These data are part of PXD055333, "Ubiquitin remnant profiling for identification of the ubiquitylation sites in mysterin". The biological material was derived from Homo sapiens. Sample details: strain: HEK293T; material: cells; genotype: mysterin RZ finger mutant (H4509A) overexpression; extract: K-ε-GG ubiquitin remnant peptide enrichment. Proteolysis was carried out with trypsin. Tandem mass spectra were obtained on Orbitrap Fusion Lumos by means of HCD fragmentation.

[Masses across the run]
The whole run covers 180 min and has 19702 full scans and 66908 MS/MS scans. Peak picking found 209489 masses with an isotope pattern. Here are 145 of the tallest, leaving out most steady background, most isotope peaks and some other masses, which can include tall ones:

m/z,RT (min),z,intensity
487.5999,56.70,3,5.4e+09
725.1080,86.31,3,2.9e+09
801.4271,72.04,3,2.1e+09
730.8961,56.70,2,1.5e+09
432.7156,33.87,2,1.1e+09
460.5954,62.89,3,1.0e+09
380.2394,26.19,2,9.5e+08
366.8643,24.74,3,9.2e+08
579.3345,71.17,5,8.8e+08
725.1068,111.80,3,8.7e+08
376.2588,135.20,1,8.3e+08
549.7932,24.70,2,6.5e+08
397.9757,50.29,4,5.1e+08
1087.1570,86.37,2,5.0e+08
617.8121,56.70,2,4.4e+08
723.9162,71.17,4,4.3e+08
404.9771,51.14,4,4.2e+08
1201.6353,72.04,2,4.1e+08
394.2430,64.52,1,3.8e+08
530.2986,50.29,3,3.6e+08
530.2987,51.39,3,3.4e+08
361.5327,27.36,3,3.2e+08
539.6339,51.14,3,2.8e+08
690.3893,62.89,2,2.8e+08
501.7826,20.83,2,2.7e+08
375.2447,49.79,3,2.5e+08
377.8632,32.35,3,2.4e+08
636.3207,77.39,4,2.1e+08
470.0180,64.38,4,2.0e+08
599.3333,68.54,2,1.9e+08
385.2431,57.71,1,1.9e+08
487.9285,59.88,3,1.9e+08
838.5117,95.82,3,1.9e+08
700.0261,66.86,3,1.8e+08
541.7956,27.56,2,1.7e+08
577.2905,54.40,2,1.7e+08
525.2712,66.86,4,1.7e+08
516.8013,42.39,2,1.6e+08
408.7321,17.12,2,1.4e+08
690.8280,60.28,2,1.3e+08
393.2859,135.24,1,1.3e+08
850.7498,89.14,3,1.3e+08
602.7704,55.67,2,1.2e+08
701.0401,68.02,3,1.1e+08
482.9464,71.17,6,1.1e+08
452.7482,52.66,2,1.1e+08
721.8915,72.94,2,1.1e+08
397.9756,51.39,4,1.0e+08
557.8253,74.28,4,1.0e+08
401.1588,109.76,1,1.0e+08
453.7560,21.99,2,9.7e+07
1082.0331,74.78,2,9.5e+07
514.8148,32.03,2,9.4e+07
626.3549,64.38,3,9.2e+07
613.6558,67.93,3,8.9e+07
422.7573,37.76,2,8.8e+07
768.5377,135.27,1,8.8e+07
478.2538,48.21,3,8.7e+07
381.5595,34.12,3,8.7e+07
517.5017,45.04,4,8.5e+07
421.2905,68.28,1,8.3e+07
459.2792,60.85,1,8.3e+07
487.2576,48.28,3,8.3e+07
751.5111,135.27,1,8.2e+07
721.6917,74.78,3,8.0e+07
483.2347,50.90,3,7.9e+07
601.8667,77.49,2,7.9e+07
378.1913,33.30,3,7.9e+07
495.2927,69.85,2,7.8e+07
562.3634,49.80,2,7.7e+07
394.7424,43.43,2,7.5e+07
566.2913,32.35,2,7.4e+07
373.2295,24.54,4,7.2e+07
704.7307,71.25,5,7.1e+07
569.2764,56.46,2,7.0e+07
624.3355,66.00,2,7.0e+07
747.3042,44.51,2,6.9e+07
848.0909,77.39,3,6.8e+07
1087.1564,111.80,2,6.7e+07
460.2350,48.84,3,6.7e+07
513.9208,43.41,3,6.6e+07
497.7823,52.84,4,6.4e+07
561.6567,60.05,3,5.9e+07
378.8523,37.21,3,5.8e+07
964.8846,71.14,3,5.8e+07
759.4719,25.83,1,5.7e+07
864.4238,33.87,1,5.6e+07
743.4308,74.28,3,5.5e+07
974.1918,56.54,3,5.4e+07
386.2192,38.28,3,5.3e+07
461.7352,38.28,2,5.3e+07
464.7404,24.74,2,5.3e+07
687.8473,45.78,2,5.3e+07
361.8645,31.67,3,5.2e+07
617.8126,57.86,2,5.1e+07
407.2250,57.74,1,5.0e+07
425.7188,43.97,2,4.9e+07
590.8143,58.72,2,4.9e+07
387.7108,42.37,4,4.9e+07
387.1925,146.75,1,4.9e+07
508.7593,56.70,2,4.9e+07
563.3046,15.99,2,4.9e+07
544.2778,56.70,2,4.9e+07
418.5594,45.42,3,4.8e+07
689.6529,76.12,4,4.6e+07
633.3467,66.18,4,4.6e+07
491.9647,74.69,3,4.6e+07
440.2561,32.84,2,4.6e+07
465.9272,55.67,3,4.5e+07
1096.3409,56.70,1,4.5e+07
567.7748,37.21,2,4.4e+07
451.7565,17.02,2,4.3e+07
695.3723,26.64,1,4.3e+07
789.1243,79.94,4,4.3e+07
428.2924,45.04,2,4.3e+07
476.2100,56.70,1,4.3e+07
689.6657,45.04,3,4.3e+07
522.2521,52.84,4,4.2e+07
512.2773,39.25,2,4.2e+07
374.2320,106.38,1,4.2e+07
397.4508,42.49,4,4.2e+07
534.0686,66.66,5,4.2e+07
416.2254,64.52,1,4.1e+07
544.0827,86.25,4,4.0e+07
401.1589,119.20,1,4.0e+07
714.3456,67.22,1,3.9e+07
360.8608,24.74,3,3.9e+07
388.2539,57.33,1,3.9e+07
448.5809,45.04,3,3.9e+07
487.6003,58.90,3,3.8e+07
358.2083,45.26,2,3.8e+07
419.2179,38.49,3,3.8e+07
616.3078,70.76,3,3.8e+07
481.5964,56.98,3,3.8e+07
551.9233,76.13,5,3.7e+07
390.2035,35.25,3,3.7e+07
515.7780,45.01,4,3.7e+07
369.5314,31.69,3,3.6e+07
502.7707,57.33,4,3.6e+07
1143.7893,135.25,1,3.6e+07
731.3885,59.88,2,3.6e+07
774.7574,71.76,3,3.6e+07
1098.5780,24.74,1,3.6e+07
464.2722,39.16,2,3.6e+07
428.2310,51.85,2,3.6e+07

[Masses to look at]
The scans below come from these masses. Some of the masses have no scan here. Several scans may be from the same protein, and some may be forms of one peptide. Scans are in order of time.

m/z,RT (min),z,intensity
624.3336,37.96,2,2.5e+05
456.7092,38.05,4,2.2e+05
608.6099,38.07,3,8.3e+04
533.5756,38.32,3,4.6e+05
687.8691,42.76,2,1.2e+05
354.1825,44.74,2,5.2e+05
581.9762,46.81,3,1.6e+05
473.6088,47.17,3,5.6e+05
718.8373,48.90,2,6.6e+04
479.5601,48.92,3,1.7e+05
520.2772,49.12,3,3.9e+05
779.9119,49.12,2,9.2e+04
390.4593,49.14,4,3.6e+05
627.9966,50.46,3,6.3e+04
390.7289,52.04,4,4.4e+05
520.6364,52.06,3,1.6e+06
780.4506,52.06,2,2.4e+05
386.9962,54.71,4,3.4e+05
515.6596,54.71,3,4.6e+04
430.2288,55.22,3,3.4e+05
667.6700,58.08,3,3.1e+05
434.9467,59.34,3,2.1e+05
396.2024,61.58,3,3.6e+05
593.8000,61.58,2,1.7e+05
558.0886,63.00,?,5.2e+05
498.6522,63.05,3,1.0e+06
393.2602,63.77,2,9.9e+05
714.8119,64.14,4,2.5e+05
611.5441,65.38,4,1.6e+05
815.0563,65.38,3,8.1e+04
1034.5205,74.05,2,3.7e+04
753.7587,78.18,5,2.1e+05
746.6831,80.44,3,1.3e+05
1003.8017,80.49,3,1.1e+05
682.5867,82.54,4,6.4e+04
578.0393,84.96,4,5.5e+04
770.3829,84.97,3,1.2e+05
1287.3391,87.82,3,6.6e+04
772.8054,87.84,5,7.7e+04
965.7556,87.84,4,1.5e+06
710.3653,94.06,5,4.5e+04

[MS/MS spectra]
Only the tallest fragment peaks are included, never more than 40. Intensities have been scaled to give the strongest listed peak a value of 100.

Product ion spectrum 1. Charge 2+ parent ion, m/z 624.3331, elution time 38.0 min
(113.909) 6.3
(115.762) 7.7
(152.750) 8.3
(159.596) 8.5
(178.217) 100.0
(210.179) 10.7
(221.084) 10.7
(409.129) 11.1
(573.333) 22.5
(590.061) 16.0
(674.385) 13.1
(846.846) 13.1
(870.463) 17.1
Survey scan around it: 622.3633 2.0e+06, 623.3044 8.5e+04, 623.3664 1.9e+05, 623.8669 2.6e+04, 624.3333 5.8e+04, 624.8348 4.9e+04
Top candidate: TTEK(gg)TPSLTR
Confidence: possible
Competing matches: none in contention
Identified fragments: 573.33 = y5; 674.39 = y6

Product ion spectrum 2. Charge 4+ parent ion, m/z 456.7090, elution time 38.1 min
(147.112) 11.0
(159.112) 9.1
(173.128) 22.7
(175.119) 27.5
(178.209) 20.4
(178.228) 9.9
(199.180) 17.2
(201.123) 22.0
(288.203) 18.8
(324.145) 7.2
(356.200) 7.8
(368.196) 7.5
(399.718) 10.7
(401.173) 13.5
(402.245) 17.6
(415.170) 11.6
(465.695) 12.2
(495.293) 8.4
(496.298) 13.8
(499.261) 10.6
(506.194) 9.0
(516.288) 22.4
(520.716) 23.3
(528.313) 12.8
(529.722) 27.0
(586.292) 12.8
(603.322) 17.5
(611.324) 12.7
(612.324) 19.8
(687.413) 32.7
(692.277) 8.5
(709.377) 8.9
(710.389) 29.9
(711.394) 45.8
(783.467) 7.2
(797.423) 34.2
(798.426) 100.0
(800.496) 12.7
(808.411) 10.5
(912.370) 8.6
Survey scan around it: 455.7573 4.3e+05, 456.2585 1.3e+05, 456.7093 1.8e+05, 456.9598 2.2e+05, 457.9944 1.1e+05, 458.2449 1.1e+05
Top candidate: AC(cam)HHWHTQYSNNIR
Confidence: confident
Competing matches: none in contention
Identified fragments: 175.12 = y1; 288.20 = y2; 402.25 = y3; 415.17 = b6++; 465.70 = b7++; 499.26 = y4-NH3; 506.19 = b4; 516.29 = y4; 520.72 = b8-H2O++; 529.72 = b8++; 586.29 = y5-NH3; 603.32 = y5; 692.28 = b5; 912.37 = b7-H2O

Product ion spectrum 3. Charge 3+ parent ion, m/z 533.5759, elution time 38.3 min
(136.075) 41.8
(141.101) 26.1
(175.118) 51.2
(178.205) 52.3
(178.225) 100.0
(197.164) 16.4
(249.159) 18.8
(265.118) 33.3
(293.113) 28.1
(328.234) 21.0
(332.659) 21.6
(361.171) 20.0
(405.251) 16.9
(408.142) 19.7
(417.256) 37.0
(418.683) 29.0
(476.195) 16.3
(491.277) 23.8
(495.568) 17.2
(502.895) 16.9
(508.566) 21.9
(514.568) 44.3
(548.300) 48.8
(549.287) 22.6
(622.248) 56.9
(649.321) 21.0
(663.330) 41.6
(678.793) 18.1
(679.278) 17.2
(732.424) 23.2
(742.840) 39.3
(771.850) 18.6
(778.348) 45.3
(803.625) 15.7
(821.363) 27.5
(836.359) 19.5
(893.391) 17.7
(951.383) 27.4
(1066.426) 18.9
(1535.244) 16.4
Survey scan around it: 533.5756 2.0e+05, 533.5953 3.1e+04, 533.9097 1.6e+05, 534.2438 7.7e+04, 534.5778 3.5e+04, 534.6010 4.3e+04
Top candidate: KIYEDGDDDMK(gg)R
Confidence: possible
Competing matches: K(gg)IYEDGDDDMKR (possible)
Identified fragments for the leading candidate: 136.08 = Imm-Y; 175.12 = y1; 405.25 = b3; 408.14 = int(YED); 417.26 = y2; 548.30 = y3; 649.32 = b5; 663.33 = y4; 679.28 = y10++; 778.35 = y5; 821.36 = b7; 893.39 = y6

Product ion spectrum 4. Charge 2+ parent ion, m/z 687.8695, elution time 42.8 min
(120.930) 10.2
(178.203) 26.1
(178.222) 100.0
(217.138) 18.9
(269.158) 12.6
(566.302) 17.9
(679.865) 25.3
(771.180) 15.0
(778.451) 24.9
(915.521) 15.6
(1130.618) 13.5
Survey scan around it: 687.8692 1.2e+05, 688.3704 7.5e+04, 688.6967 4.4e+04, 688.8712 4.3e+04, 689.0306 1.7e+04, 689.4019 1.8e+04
Top candidate: MLTNHTFIK(gg)R
Confidence: probable
Competing matches: none in contention
Identified fragments: 217.14 = a2; 778.45 = y5; 915.52 = y6; 1130.62 = y8

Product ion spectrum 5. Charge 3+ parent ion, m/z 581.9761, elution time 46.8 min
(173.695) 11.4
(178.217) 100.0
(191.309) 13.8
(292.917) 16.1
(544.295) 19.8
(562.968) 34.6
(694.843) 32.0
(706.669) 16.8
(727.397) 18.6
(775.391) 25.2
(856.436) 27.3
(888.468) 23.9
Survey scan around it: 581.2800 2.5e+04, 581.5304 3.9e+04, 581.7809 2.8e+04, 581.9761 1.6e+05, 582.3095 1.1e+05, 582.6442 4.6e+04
Top candidate: K(gg)LEELELDEQQKK
Confidence: probable
Competing matches: none in contention
Identified fragments: 694.84 = y11++; 727.40 = b5; 775.39 = y6; 856.44 = b6; 888.47 = y7

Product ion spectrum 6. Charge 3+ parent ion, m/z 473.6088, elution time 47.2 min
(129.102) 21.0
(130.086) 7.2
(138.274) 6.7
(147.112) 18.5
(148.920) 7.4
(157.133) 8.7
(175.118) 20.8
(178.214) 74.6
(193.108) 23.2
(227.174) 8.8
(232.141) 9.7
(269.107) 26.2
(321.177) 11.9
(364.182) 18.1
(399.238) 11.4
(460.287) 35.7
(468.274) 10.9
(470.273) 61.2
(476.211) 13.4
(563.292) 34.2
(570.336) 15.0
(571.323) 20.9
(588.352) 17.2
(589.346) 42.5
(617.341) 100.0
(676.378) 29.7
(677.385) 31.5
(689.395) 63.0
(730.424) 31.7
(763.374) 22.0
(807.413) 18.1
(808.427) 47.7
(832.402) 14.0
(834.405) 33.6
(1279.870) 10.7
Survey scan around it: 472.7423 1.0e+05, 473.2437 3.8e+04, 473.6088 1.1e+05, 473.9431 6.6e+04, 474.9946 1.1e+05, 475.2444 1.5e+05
Top candidate: RLEAFLTQK(gg)AK
Confidence: confident
Competing matches: none in contention
Identified fragments: 129.10 = y1-H2O; 130.09 = y1-NH3; 147.11 = y1; 399.24 = b3; 460.29 = y3; 470.27 = b4; 570.34 = y4-H2O; 571.32 = y4-NH3; 588.35 = y4; 589.35 = a5; 617.34 = b5; 689.40 = y5; 730.42 = b6

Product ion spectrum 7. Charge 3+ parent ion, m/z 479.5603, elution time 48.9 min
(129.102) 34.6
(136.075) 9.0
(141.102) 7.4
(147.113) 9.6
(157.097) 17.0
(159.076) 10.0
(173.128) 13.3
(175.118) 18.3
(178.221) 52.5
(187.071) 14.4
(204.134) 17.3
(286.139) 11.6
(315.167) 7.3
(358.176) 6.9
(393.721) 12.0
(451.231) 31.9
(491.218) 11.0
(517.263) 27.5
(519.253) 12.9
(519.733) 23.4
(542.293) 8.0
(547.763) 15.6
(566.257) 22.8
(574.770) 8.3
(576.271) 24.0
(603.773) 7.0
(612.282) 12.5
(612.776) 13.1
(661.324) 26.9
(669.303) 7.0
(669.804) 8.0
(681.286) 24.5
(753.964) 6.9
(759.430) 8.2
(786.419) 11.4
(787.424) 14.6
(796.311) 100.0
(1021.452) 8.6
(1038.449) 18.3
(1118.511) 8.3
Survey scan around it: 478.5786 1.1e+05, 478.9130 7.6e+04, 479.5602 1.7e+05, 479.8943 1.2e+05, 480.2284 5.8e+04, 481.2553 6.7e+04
Top candidate: VGELK(gg)DDDFER
Confidence: confident
Competing matches: none in contention
Identified fragments: 129.10 = a2; 157.10 = b2; 159.08 = int(GE-CO); 175.12 = y1; 187.07 = int(GE); 286.14 = b3; 451.23 = y3; 519.73 = y7++; 542.29 = int(GELK(gg)); 566.26 = y4; 576.27 = y8++; 669.30 = y10++; 669.80 = y10++ isotope; 681.29 = y5; 796.31 = y6; 1038.45 = y7

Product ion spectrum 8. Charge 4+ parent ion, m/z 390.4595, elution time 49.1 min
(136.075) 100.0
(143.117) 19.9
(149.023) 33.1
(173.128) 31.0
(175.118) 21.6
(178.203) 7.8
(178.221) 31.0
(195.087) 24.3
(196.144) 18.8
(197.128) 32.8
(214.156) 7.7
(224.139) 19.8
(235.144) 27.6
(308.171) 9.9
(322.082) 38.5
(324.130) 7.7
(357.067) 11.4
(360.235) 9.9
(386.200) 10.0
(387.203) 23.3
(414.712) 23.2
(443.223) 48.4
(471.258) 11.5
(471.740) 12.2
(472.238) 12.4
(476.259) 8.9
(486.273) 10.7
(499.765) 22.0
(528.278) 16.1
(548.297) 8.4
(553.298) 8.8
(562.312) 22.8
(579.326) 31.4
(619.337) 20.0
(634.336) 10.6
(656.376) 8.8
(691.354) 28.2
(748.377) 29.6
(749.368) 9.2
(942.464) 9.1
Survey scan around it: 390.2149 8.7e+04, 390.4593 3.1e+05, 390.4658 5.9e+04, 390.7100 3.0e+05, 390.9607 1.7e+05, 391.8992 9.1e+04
Top candidate: QLYVLGHEAMK(gg)R
Confidence: confident
Competing matches: none in contention
Identified fragments: 136.08 = Imm-Y; 175.12 = y1; 195.09 = int(GH); 214.16 = a2; 224.14 = b2-H2O; 308.17 = int(LGH); 324.13 = int(GHE); 386.20 = precursor-NH3++++; 387.20 = b3-H2O; 443.22 = y6++; 471.74 = y7++; 472.24 = y7++ isotope; 486.27 = b4-H2O; 528.28 = y8++; 548.30 = y3; 619.34 = y4; 656.38 = b6-H2O; 748.38 = y5; 942.46 = y7

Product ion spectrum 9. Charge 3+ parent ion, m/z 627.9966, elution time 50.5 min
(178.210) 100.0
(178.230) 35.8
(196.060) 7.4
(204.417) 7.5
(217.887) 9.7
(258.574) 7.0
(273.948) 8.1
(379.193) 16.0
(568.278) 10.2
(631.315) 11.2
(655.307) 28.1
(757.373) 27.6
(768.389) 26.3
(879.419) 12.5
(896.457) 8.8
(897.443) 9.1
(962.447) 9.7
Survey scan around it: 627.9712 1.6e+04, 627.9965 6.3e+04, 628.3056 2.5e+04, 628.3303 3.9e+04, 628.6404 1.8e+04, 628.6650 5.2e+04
Top candidate: KIMEEK(gg)IQISGSNYK
Confidence: likely
Competing matches: K(gg)IMEEKIQISGSNYK (unlikely)
Identified fragments for the leading candidate: 568.28 = y5; 631.32 = b5; 655.31 = y6; 768.39 = y7; 879.42 = y8-NH3; 896.46 = y8

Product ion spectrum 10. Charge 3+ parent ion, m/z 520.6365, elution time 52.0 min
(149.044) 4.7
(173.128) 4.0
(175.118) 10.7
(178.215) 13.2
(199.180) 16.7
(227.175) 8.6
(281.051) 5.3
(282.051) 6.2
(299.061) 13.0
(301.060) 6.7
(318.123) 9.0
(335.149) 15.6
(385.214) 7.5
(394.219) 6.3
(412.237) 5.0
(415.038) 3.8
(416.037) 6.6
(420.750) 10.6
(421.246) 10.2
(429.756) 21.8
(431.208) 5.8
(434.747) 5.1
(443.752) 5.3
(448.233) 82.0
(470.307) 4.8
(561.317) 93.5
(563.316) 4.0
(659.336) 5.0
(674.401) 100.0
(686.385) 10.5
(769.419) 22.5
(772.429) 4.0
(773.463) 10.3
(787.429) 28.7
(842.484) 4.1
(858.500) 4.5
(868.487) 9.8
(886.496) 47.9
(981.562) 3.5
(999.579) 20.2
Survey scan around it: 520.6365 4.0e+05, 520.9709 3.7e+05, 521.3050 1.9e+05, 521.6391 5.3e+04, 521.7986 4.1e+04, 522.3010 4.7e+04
Top candidate: KVK(gg)TDTVLILC(cam)R
Confidence: likely
Competing matches: K(gg)VKTDTVLILC(cam)R (unlikely)
Identified fragments for the leading candidate: 175.12 = y1; 199.18 = int(LI-CO); 227.18 = int(LI); 318.12 = y2-NH3; 335.15 = y2; 385.21 = b6-H2O++; 394.22 = b6++; 431.21 = y3-NH3; 434.75 = b7-H2O++; 443.75 = b7++; 448.23 = y3; 470.31 = b3; 561.32 = y4; 674.40 = y5; 686.39 = b5; 769.42 = b6-H2O; 773.46 = y6; 787.43 = b6; 858.50 = a7; 868.49 = b7-H2O; 886.50 = b7; 981.56 = b8-H2O; 999.58 = b8

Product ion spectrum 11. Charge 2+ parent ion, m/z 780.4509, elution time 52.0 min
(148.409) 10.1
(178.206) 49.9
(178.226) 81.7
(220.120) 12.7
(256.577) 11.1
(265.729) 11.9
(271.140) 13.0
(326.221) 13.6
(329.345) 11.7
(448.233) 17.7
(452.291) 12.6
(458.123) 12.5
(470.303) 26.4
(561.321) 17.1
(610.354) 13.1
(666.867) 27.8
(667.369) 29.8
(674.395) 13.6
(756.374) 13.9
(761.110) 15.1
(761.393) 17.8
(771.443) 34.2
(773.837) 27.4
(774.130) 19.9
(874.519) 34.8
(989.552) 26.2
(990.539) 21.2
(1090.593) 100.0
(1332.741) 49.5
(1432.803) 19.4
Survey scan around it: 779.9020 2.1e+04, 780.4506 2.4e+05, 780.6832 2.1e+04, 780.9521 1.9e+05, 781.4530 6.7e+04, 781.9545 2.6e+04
Top candidate: KVK(gg)TDTVLILC(cam)R
Confidence: probable
Competing matches: K(gg)VKTDTVLILC(cam)R (unlikely)
Identified fragments for the leading candidate: 448.23 = y3; 452.29 = b3-H2O; 470.30 = b3; 561.32 = y4; 666.87 = y10++; 667.37 = y10++ isotope; 674.40 = y5; 771.44 = precursor-H2O++; 874.52 = y7; 989.55 = y8; 1090.59 = y9; 1332.74 = y10

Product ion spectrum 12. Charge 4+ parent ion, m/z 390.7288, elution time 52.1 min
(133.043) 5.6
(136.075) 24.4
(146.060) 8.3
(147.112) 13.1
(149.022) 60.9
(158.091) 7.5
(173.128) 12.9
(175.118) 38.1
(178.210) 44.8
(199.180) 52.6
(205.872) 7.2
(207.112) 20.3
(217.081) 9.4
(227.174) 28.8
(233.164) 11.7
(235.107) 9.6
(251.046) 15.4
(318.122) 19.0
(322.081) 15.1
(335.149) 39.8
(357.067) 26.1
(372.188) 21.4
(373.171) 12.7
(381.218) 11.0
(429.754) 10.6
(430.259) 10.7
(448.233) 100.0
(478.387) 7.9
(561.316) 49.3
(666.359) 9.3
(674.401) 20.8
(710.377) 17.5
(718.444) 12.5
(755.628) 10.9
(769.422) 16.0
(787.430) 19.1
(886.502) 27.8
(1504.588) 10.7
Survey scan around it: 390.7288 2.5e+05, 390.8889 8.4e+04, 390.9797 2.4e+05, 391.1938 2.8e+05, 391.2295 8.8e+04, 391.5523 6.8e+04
Same neutral mass as scan 11, in a different charge state and at about the same time. Recurring here: that scan's y3, y4 and y5.
Top candidate: KVK(gg)TDTVLILC(cam)R
Confidence: likely
Competing matches: K(gg)VKTDTVLILC(cam)R (unlikely)
Identified fragments for the leading candidate: 133.04 = Imm-C(cam); 158.09 = y1-NH3; 175.12 = y1; 199.18 = int(LI-CO); 217.08 = int(TD); 227.17 = int(LI); 318.12 = y2-NH3; 335.15 = y2; 448.23 = y3; 561.32 = y4; 674.40 = y5; 769.42 = b6-H2O; 787.43 = b6; 886.50 = b7

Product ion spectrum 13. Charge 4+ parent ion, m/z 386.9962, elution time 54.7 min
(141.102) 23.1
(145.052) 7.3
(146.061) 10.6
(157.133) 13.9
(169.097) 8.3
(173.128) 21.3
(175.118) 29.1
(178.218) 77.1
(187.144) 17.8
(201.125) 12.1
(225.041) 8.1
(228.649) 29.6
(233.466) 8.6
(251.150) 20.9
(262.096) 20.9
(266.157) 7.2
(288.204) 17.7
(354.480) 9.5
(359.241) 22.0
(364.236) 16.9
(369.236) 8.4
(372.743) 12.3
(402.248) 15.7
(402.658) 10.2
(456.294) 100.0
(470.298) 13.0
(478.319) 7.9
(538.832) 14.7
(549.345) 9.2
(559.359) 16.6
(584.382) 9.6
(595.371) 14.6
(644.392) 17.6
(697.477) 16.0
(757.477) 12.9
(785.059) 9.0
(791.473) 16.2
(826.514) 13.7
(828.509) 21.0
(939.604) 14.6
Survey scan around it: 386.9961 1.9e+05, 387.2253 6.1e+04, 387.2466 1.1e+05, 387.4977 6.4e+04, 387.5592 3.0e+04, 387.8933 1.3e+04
Top candidate: K(gg)LIHLEIKPAIR
Confidence: confident
Competing matches: none in contention
Identified fragments: 141.10 = int(PA-CO); 169.10 = int(PA); 175.12 = y1; 228.65 = y4++; 251.15 = int(IH); 288.20 = y2; 359.24 = y3; 364.24 = int(LIH); 456.29 = y4; 470.30 = y8++; 538.83 = y9++; 584.38 = y5; 595.37 = y10++; 697.48 = y6; 826.51 = y7; 939.60 = y8

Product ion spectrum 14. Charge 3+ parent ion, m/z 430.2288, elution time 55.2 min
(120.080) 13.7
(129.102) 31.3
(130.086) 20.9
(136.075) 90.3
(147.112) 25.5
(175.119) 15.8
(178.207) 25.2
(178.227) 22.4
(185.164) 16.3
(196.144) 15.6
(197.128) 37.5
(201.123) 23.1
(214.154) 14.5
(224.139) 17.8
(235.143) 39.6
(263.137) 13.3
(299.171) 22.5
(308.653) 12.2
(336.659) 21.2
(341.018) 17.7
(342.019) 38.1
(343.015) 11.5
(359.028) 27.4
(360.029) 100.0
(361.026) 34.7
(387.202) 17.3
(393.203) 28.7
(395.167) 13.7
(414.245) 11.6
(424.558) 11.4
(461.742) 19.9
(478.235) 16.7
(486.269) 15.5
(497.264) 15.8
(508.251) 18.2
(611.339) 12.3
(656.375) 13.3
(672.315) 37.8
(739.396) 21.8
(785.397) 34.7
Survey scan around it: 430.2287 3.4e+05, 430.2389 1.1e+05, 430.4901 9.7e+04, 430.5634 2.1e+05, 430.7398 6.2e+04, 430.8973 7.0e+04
Compared with scan 8, the neutral mass is about 270.14 Da lighter. Moved by the same mass, divided by the ion's charge: that scan's y5 to 478.24 (y4 here), y7 to 672.32 (y6 here), y7++ to 336.66 (y6++ here), y8++ to 393.20 (y7++ here).
Top candidate: QLYVLGHEAMK
Confidence: probable
Competing matches: none in contention
Identified fragments: 129.10 = y1-H2O; 130.09 = y1-NH3; 136.08 = Imm-Y; 147.11 = y1; 214.15 = a2; 224.14 = b2-H2O; 235.14 = int(YV-CO); 263.14 = int(YV); 336.66 = y6++; 387.20 = b3-H2O; 393.20 = y7++; 395.17 = int(GHEA); 424.56 = precursor-NH3+++; 461.74 = b8-H2O++; 478.24 = y4; 486.27 = b4-H2O; 497.26 = b9-H2O++; 656.38 = b6-H2O; 672.32 = y6; 785.40 = y7

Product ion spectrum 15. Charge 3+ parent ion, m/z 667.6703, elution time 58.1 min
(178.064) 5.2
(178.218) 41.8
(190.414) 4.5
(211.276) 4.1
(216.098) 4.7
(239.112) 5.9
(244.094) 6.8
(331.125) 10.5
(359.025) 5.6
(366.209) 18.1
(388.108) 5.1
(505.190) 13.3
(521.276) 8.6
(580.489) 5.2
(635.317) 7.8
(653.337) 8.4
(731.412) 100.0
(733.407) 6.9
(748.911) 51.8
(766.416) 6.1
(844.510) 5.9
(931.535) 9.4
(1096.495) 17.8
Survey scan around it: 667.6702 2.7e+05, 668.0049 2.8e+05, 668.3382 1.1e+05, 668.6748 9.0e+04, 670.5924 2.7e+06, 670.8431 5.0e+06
Top candidate: SSSQDPPEK(gg)SIPIC(cam)TLK
Confidence: probable
Competing matches: none in contention
Identified fragments: 216.10 = int(SQ); 244.09 = b3-H2O; 331.13 = int(SQD); 366.21 = y6++; 505.19 = b5; 521.28 = y4; 731.41 = y6; 748.91 = y12++; 931.54 = y8

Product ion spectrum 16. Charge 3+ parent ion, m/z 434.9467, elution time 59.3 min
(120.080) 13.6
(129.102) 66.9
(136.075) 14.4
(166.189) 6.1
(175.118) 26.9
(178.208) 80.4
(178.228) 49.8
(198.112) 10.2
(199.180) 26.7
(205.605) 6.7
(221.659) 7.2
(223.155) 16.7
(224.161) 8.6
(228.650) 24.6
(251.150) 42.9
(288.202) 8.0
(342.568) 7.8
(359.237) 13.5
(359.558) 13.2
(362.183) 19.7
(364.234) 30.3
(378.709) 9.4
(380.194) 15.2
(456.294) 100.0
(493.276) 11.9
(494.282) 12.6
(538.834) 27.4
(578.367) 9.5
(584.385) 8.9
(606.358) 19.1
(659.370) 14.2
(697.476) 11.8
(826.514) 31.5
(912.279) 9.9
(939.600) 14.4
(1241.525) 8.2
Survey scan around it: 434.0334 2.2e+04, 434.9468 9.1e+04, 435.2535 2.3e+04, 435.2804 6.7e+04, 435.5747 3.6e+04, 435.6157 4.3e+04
Compared with scan 13, this peptide measures about 242.14 Da lighter. Shared peaks include that scan's y3, y4, y4++, y5, y6, y7, y8 and y9++.
Top candidate: LIHLEIKPAIR
Confidence: confident
Competing matches: none in contention
Identified fragments: 175.12 = y1; 199.18 = a2; 223.16 = int(IH-CO); 228.65 = y4++; 251.15 = int(IH); 288.20 = y2; 359.24 = y3; 359.56 = y9+++; 362.18 = int(HLE-H2O); 364.23 = b3; 380.19 = int(HLE); 456.29 = y4; 493.28 = int(IHLE); 538.83 = y9++; 578.37 = a5; 584.39 = y5; 606.36 = b5; 697.48 = y6; 826.51 = y7; 939.60 = y8

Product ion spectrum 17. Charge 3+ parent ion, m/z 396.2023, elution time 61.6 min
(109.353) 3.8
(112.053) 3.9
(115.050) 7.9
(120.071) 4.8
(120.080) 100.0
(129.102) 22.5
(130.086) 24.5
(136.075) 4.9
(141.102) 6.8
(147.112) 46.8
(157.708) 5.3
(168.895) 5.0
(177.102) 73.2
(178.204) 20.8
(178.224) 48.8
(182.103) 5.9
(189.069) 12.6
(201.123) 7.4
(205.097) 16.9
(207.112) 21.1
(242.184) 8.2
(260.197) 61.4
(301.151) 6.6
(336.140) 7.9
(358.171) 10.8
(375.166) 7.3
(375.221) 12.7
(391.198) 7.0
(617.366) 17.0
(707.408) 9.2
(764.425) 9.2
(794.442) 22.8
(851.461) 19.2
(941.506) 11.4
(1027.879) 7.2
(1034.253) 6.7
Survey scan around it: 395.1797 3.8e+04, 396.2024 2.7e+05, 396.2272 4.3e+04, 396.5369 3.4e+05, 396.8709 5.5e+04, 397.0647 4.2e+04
Top candidate: MGFSFK(gg)DIK
Confidence: confident
Competing matches: none in contention
Identified fragments: 120.08 = Imm-F; 129.10 = y1-H2O; 130.09 = y1-NH3; 147.11 = y1; 177.10 = int(GF-CO); 189.07 = b2; 205.10 = int(GF); 242.18 = y2-H2O; 260.20 = y2; 336.14 = b3; 358.17 = int(K(gg)D); 375.22 = y3; 617.37 = y4; 764.43 = y5; 851.46 = y6

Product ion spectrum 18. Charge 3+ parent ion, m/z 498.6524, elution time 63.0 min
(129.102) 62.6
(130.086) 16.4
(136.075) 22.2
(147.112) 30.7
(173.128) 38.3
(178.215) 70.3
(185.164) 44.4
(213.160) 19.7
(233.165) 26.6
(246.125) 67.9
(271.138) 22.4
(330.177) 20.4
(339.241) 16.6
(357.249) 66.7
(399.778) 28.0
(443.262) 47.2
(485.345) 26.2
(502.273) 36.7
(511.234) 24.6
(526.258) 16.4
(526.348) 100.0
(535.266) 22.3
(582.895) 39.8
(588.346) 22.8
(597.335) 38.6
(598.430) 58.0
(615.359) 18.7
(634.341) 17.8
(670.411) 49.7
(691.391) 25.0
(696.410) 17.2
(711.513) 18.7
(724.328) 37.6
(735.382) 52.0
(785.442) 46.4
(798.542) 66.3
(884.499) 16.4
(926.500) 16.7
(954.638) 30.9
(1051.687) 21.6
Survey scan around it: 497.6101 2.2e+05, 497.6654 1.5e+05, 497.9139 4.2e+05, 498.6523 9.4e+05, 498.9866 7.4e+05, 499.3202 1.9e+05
Top candidate: SK(gg)LPGVSLLKPLK
Confidence: confident
Competing matches: none in contention
Identified fragments: 129.10 = y1-H2O; 130.09 = y1-NH3; 147.11 = y1; 330.18 = b2; 339.24 = y3-H2O; 357.25 = y3; 399.78 = y7++; 443.26 = b3; 485.35 = y4; 526.35 = y10++; 582.90 = y11++; 597.34 = b5; 598.43 = y5; 696.41 = b6; 711.51 = y6; 798.54 = y7; 954.64 = y9; 1051.69 = y10

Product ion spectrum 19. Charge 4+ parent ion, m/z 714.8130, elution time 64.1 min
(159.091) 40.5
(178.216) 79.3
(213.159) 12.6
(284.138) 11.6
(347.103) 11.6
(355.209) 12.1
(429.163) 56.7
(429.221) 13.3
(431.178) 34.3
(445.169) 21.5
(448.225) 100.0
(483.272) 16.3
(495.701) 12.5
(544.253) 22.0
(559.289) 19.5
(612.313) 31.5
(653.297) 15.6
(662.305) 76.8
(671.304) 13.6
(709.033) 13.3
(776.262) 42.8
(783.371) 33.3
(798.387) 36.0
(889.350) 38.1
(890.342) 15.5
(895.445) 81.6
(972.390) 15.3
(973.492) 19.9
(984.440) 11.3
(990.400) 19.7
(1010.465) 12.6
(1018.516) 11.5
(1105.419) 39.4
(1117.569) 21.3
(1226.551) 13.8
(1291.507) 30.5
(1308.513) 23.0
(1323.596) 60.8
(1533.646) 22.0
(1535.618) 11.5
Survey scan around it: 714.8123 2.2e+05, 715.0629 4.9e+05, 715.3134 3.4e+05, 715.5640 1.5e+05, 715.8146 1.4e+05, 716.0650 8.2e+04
Top candidate: C(cam)FHC(cam)GGGLTDWK(gg)PSEDPWEQHAK
Confidence: confident
Competing matches: none in contention
Identified fragments: 159.09 = Imm-W; 284.14 = int(PW); 355.21 = y3; 429.16 = int(PSED); 445.17 = b3; 448.23 = y7++; 483.27 = y4; 495.70 = b9++; 544.25 = int(DWK(gg)); 612.31 = y5; 653.30 = y11-H2O++; 662.31 = y11++; 776.26 = b7; 783.37 = y12++; 798.39 = y6; 889.35 = b8; 895.45 = y7; 972.39 = b9-H2O; 984.44 = y15++; 990.40 = b9; 1010.47 = y8; 1105.42 = b10; 1226.55 = y10; 1291.51 = b11; 1323.60 = y11; 1533.65 = b12

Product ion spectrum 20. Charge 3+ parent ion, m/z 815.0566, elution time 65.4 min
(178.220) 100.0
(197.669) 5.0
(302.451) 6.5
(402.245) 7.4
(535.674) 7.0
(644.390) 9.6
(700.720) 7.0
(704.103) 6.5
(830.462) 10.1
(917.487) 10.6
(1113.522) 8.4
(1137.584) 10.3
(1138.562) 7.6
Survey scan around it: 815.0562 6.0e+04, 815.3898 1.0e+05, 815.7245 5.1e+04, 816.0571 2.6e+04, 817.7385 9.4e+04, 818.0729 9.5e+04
Top candidate: ISQDVDKEDEFGYSWK(gg)NIR
Confidence: probable
Competing matches: none in contention
Identified fragments: 402.25 = y3; 644.39 = y4; 830.46 = y5; 917.49 = y6; 1113.52 = y17-NH3++; 1137.58 = y8

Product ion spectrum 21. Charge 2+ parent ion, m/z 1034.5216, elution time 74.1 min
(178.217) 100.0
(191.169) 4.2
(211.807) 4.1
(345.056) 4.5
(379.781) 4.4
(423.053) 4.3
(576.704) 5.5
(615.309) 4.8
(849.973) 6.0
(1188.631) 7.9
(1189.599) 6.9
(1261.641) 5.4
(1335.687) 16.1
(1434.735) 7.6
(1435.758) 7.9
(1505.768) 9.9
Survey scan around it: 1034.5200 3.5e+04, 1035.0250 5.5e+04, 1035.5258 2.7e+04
Top candidate: YDGQVAVFGSDLQEK(gg)LGK
Confidence: possible
Competing matches: YDGQVAVFGSDLQEKLGK(gg) (unlikely)
Identified fragments for the leading candidate: 1188.63 = y10; 1335.69 = y11; 1434.74 = y12; 1505.77 = y13

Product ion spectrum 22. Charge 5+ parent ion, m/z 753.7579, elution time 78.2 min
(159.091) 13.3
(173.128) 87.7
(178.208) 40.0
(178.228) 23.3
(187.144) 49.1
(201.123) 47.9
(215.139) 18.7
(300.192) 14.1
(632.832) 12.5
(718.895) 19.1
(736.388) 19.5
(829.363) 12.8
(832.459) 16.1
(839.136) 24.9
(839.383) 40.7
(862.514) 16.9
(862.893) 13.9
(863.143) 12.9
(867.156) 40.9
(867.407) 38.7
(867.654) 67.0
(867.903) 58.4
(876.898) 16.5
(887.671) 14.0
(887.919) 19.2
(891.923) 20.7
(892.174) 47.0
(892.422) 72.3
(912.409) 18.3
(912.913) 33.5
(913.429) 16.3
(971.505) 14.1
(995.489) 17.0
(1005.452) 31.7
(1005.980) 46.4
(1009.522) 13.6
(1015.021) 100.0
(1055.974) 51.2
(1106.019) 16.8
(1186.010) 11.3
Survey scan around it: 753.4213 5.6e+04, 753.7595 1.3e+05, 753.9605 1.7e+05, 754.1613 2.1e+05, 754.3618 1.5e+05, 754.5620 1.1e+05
Top candidate: SLVLQRPQTWADC(cam)VTWAC(cam)HHWHTQYSNNIR
Confidence: possible
Competing matches: none in contention
Identified fragments: 159.09 = Imm-W; 173.13 = a2; 201.12 = b2; 300.19 = b3; 876.90 = y13++; 912.41 = y14++; 912.91 = y14++ isotope; 995.49 = y8; 1005.45 = y15++; 1055.97 = y16++

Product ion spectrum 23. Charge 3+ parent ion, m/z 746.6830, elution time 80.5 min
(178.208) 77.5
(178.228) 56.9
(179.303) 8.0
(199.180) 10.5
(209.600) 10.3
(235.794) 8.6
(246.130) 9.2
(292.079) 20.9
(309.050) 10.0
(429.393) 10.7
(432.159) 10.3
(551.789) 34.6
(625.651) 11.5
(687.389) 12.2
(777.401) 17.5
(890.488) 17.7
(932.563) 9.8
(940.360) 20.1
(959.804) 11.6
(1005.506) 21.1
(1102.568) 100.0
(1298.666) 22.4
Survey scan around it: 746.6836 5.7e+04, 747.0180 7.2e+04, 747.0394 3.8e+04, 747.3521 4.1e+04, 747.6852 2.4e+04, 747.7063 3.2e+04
Top candidate: MC(cam)ISGFDEPVPDLC(cam)SLK(gg)R
Confidence: probable
Competing matches: none in contention
Identified fragments: 292.08 = b2; 551.79 = y8++; 777.40 = y5; 890.49 = y6; 940.36 = b8; 1005.51 = y7; 1102.57 = y8; 1298.67 = y10

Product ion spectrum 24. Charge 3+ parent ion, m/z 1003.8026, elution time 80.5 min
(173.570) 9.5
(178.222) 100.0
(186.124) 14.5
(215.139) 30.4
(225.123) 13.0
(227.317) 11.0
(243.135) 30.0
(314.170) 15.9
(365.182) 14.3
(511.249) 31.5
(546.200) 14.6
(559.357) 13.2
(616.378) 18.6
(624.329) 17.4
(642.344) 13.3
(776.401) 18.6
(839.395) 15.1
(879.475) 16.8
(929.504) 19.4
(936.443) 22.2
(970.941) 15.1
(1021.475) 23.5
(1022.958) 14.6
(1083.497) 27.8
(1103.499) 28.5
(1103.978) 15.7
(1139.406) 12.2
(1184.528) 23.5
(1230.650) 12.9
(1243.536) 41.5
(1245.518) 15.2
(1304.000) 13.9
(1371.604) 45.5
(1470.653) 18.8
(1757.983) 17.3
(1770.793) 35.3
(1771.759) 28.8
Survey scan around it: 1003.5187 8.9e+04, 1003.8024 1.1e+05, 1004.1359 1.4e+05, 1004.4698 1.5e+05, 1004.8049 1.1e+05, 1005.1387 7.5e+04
Top candidate: ELASAGLYYTGIGDQVQC(cam)FC(cam)C(cam)GGK(gg)LK
Confidence: confident
Competing matches: none in contention
Identified fragments: 215.14 = a2; 225.12 = b2-H2O; 243.14 = b2; 314.17 = b3; 511.25 = b6-H2O; 559.36 = y4; 616.38 = y5; 624.33 = b7-H2O; 642.34 = b7; 776.40 = y6; 936.44 = y7; 970.94 = y16++; 1021.48 = y17++; 1083.50 = y8; 1184.53 = y19++; 1243.54 = y9; 1371.60 = y10; 1470.65 = y11; 1770.79 = y14

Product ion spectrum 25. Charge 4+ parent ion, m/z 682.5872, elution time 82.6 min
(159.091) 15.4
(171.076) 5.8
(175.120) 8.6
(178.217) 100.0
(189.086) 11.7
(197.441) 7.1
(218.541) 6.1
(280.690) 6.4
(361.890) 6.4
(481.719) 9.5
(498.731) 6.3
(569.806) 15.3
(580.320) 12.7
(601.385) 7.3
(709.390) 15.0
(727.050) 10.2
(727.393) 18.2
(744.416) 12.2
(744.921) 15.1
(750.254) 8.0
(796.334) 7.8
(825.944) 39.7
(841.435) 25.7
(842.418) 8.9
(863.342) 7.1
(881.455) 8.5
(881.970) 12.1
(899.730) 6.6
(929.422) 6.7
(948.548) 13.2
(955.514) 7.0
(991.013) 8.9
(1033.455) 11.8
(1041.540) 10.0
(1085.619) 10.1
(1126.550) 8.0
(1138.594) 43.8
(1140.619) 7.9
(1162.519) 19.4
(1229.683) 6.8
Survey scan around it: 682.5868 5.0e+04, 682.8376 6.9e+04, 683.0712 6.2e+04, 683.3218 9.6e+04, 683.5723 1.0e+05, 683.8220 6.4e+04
Top candidate: STMDNPTTTQYASLMHSFILK(gg)AR
Confidence: probable
Competing matches: none in contention
Identified fragments: 171.08 = b2-H2O; 175.12 = y1; 189.09 = b2; 601.39 = y4; 727.05 = y18+++; 744.42 = y12++; 744.92 = y12++ isotope; 825.94 = y13++; 881.46 = y14-NH3++; 948.55 = y7; 991.01 = y16++; 1041.54 = y17++; 1085.62 = y8; 1138.59 = y19-NH3++

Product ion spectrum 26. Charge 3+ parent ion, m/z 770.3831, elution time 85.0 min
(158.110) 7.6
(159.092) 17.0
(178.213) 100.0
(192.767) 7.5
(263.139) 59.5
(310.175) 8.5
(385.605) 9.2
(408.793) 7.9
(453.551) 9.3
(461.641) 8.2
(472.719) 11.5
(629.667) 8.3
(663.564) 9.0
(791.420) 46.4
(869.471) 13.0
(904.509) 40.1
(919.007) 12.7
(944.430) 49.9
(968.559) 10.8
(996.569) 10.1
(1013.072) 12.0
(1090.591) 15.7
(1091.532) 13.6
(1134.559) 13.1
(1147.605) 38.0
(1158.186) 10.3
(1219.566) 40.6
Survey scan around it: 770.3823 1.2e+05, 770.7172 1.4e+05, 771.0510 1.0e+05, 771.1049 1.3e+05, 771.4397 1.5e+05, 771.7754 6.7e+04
Top candidate: RSEVEEVDFAGWLC(cam)K(gg)TLR
Confidence: probable
Competing matches: none in contention
Identified fragments: 159.09 = Imm-W; 472.72 = b8++; 791.42 = y5; 904.51 = y6; 944.43 = b8; 1090.59 = y7; 1147.61 = y8; 1219.57 = b11

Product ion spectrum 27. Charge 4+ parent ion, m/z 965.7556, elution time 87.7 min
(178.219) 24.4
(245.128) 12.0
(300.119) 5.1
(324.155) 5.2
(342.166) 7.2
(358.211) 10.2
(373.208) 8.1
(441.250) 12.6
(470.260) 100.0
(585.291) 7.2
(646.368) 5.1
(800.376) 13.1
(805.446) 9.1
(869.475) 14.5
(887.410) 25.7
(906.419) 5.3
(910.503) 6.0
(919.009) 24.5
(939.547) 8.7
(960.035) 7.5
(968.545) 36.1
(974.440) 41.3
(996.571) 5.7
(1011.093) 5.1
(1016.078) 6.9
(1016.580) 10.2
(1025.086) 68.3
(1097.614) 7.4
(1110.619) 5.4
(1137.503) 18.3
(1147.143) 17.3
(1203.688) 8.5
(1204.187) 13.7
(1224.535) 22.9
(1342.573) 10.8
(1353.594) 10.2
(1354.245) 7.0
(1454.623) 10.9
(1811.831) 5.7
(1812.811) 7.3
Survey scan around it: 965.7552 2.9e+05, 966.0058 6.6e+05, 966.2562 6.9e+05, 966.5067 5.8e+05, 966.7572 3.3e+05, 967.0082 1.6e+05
Top candidate: KPLLESGTLGTK(gg)GNVQVVIPFLTESYSSSQDPPEK
Confidence: confident
Competing matches: none in contention
Identified fragments: 245.13 = int(PF); 324.16 = int(PPE); 358.21 = int(IPF); 373.21 = y3; 470.26 = y4; 585.29 = y5; 800.38 = y7; 805.45 = b15++; 869.48 = b16++; 887.41 = y8; 906.42 = y16++; 910.50 = b17-NH3++; 919.01 = b17++; 939.55 = b9; 960.04 = b18-NH3++; 968.55 = b18++; 974.44 = y9; 996.57 = b10; 1016.08 = b19-H2O++; 1016.58 = b19-NH3++; 1025.09 = b19++; 1097.61 = b11; 1137.50 = y10; 1147.14 = b21++; 1203.69 = b22++; 1204.19 = b22++ isotope; 1224.54 = y11; 1454.62 = y13; 1811.83 = y16

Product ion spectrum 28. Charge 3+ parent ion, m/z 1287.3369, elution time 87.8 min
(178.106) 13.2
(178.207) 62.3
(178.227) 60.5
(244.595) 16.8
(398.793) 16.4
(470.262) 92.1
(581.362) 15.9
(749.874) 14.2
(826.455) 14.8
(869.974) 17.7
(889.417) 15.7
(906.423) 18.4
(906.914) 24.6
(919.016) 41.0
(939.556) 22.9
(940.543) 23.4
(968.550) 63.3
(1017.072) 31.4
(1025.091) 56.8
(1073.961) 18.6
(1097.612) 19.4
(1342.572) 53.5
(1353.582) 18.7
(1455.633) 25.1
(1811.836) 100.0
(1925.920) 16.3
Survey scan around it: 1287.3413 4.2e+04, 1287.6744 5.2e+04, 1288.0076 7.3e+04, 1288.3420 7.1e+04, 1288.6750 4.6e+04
The same neutral mass as scan 27, at another charge and at about the same time. Shared peaks include scan 27's b9, b17++, b18++, b19++, y4, y16 and y16++.
Top candidate: KPLLESGTLGTK(gg)GNVQVVIPFLTESYSSSQDPPEK
Confidence: probable
Competing matches: none in contention
Identified fragments: 470.26 = y4; 581.36 = b5; 906.42 = y16++; 919.02 = b17++; 939.56 = b9; 968.55 = b18++; 1025.09 = b19++; 1353.58 = y12; 1811.84 = y16

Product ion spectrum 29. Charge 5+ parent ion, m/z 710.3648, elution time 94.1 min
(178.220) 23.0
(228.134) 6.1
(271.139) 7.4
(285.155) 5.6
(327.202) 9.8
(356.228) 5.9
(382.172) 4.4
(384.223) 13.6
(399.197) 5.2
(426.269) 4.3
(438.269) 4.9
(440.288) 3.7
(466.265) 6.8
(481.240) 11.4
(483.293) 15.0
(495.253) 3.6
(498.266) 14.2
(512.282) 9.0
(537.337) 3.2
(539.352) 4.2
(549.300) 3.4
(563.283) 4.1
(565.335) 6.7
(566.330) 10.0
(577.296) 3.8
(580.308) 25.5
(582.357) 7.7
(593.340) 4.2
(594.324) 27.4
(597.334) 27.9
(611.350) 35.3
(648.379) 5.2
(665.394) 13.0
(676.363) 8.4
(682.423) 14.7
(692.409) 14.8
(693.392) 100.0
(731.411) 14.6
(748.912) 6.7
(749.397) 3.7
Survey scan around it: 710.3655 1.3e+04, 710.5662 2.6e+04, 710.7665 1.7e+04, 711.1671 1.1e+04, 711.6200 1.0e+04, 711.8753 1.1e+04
Top candidate: GNVQVVIPFLTESYSSSQDPPEK(gg)SIPIC(cam)TLK
Confidence: possible
Competing matches: GNVQVVIPFLTESYSSSQDPPEKSIPIC(cam)TLK(gg) (unlikely)
Identified fragments for the leading candidate: 228.13 = int(VQ); 271.14 = b3; 327.20 = int(VQV); 382.17 = b4-NH3; 399.20 = b4; 426.27 = int(VQVV); 440.29 = int(QVVI); 466.27 = y8++; 481.24 = b5-NH3; 498.27 = b5; 580.31 = b6-NH3; 597.33 = b6; 692.41 = b7-H2O; 693.39 = b7-NH3; 731.41 = y6; 748.91 = y12++

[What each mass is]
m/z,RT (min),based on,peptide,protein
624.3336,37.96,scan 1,TTEK(gg)TPSLTR (uncertain),"XIAP, if the peptide is right"
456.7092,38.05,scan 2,AC(cam)HHWHTQYSNNIR,UBA1
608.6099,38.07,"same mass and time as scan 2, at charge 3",AC(cam)HHWHTQYSNNIR,UBA1
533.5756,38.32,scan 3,KIYEDGDDDMK(gg)R (site uncertain),CACYBP
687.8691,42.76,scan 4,MLTNHTFIK(gg)R,MAP2K2
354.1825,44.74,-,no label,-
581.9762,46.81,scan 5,K(gg)LEELELDEQQKK,MAP2K2
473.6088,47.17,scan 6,RLEAFLTQK(gg)AK,MAP2K2
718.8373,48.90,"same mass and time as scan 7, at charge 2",VGELK(gg)DDDFER,MAP2K2
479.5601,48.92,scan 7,VGELK(gg)DDDFER,MAP2K2
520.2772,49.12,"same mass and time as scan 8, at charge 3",QLYVLGHEAMK(gg)R,UBA1
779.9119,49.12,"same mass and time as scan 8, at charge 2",QLYVLGHEAMK(gg)R,UBA1
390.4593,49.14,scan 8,QLYVLGHEAMK(gg)R,UBA1
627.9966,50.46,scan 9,KIMEEK(gg)IQISGSNYK (site uncertain),XIAP
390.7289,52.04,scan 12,KVK(gg)TDTVLILC(cam)R (site uncertain),CACYBP
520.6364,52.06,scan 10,KVK(gg)TDTVLILC(cam)R (site uncertain),CACYBP
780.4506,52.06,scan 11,KVK(gg)TDTVLILC(cam)R (site uncertain),CACYBP
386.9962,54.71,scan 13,K(gg)LIHLEIKPAIR,MAP2K2 (or a close relative)
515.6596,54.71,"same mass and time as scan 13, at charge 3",K(gg)LIHLEIKPAIR,MAP2K2 (or a close relative)
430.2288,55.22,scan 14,QLYVLGHEAMK,UBA1
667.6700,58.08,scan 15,SSSQDPPEK(gg)SIPIC(cam)TLK,UBA1
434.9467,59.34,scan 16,LIHLEIKPAIR,MAP2K2 (or a close relative)
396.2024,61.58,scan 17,MGFSFK(gg)DIK,XIAP
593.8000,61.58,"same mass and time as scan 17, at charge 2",MGFSFK(gg)DIK,XIAP
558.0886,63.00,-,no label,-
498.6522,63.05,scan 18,SK(gg)LPGVSLLKPLK,UGCG
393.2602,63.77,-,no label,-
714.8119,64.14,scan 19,C(cam)FHC(cam)GGGLTDWK(gg)PSEDPWEQHAK,XIAP
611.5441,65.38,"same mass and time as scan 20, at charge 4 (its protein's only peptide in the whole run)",ISQDVDKEDEFGYSWK(gg)NIR,MPDZ (rests on one peptide)
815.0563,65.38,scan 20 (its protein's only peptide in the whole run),ISQDVDKEDEFGYSWK(gg)NIR,MPDZ (rests on one peptide)
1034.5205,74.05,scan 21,YDGQVAVFGSDLQEK(gg)LGK (uncertain),"UBA1, if the peptide is right"
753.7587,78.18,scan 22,SLVLQRPQTWADC(cam)VTWAC(cam)HHWHTQYSNNIR (uncertain),"UBA1, if the peptide is right"
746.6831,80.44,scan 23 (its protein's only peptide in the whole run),MC(cam)ISGFDEPVPDLC(cam)SLK(gg)R,TSEN54 (rests on one peptide)
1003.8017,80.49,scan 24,ELASAGLYYTGIGDQVQC(cam)FC(cam)C(cam)GGK(gg)LK,XIAP
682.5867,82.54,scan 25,STMDNPTTTQYASLMHSFILK(gg)AR,DYNLRB1
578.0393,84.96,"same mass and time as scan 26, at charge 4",RSEVEEVDFAGWLC(cam)K(gg)TLR,MAP2K2
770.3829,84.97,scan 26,RSEVEEVDFAGWLC(cam)K(gg)TLR,MAP2K2
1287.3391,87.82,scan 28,KPLLESGTLGTK(gg)GNVQVVIPFLTESYSSSQDPPEK,UBA1
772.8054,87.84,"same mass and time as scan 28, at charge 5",KPLLESGTLGTK(gg)GNVQVVIPFLTESYSSSQDPPEK,UBA1
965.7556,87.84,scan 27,KPLLESGTLGTK(gg)GNVQVVIPFLTESYSSSQDPPEK,UBA1
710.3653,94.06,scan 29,GNVQVVIPFLTESYSSSQDPPEK(gg)SIPIC(cam)TLK (uncertain),"UBA1, if the peptide is right"

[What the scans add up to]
- Scans 2, 8, 14, 15, 27 and 28: 5 peptides of Ubiquitin-like modifier-activating enzyme 1 (UBA1, P22314). These scans cover residues 58-69, 593-635 and 710-723 of its 1058 residues. Scans 21, 22 and 29 may belong here too.
- Scans 3, 10, 11 and 12: 2 peptides of Calcyclin-binding protein (CACYBP, Q9HB71). These scans cover residues 144-155 and 197-208 of its 228 residues.
- Scans 4, 5, 6, 7, 13, 16 and 26: 7 peptides of Dual specificity mitogen-activated protein kinase kinase 2 (MAP2K2, P36507). These scans cover residues 40-74, 101-112 and 362-388 of its 400 residues. 2 of the peptides could also come from a close relative.
- Scans 9, 17, 19 and 24: 4 peptides of E3 ubiquitin-protein ligase XIAP (XIAP, P98170). These scans cover residues 183-208, 300-322 and 382-405 of its 497 residues. Scan 1 may belong here too.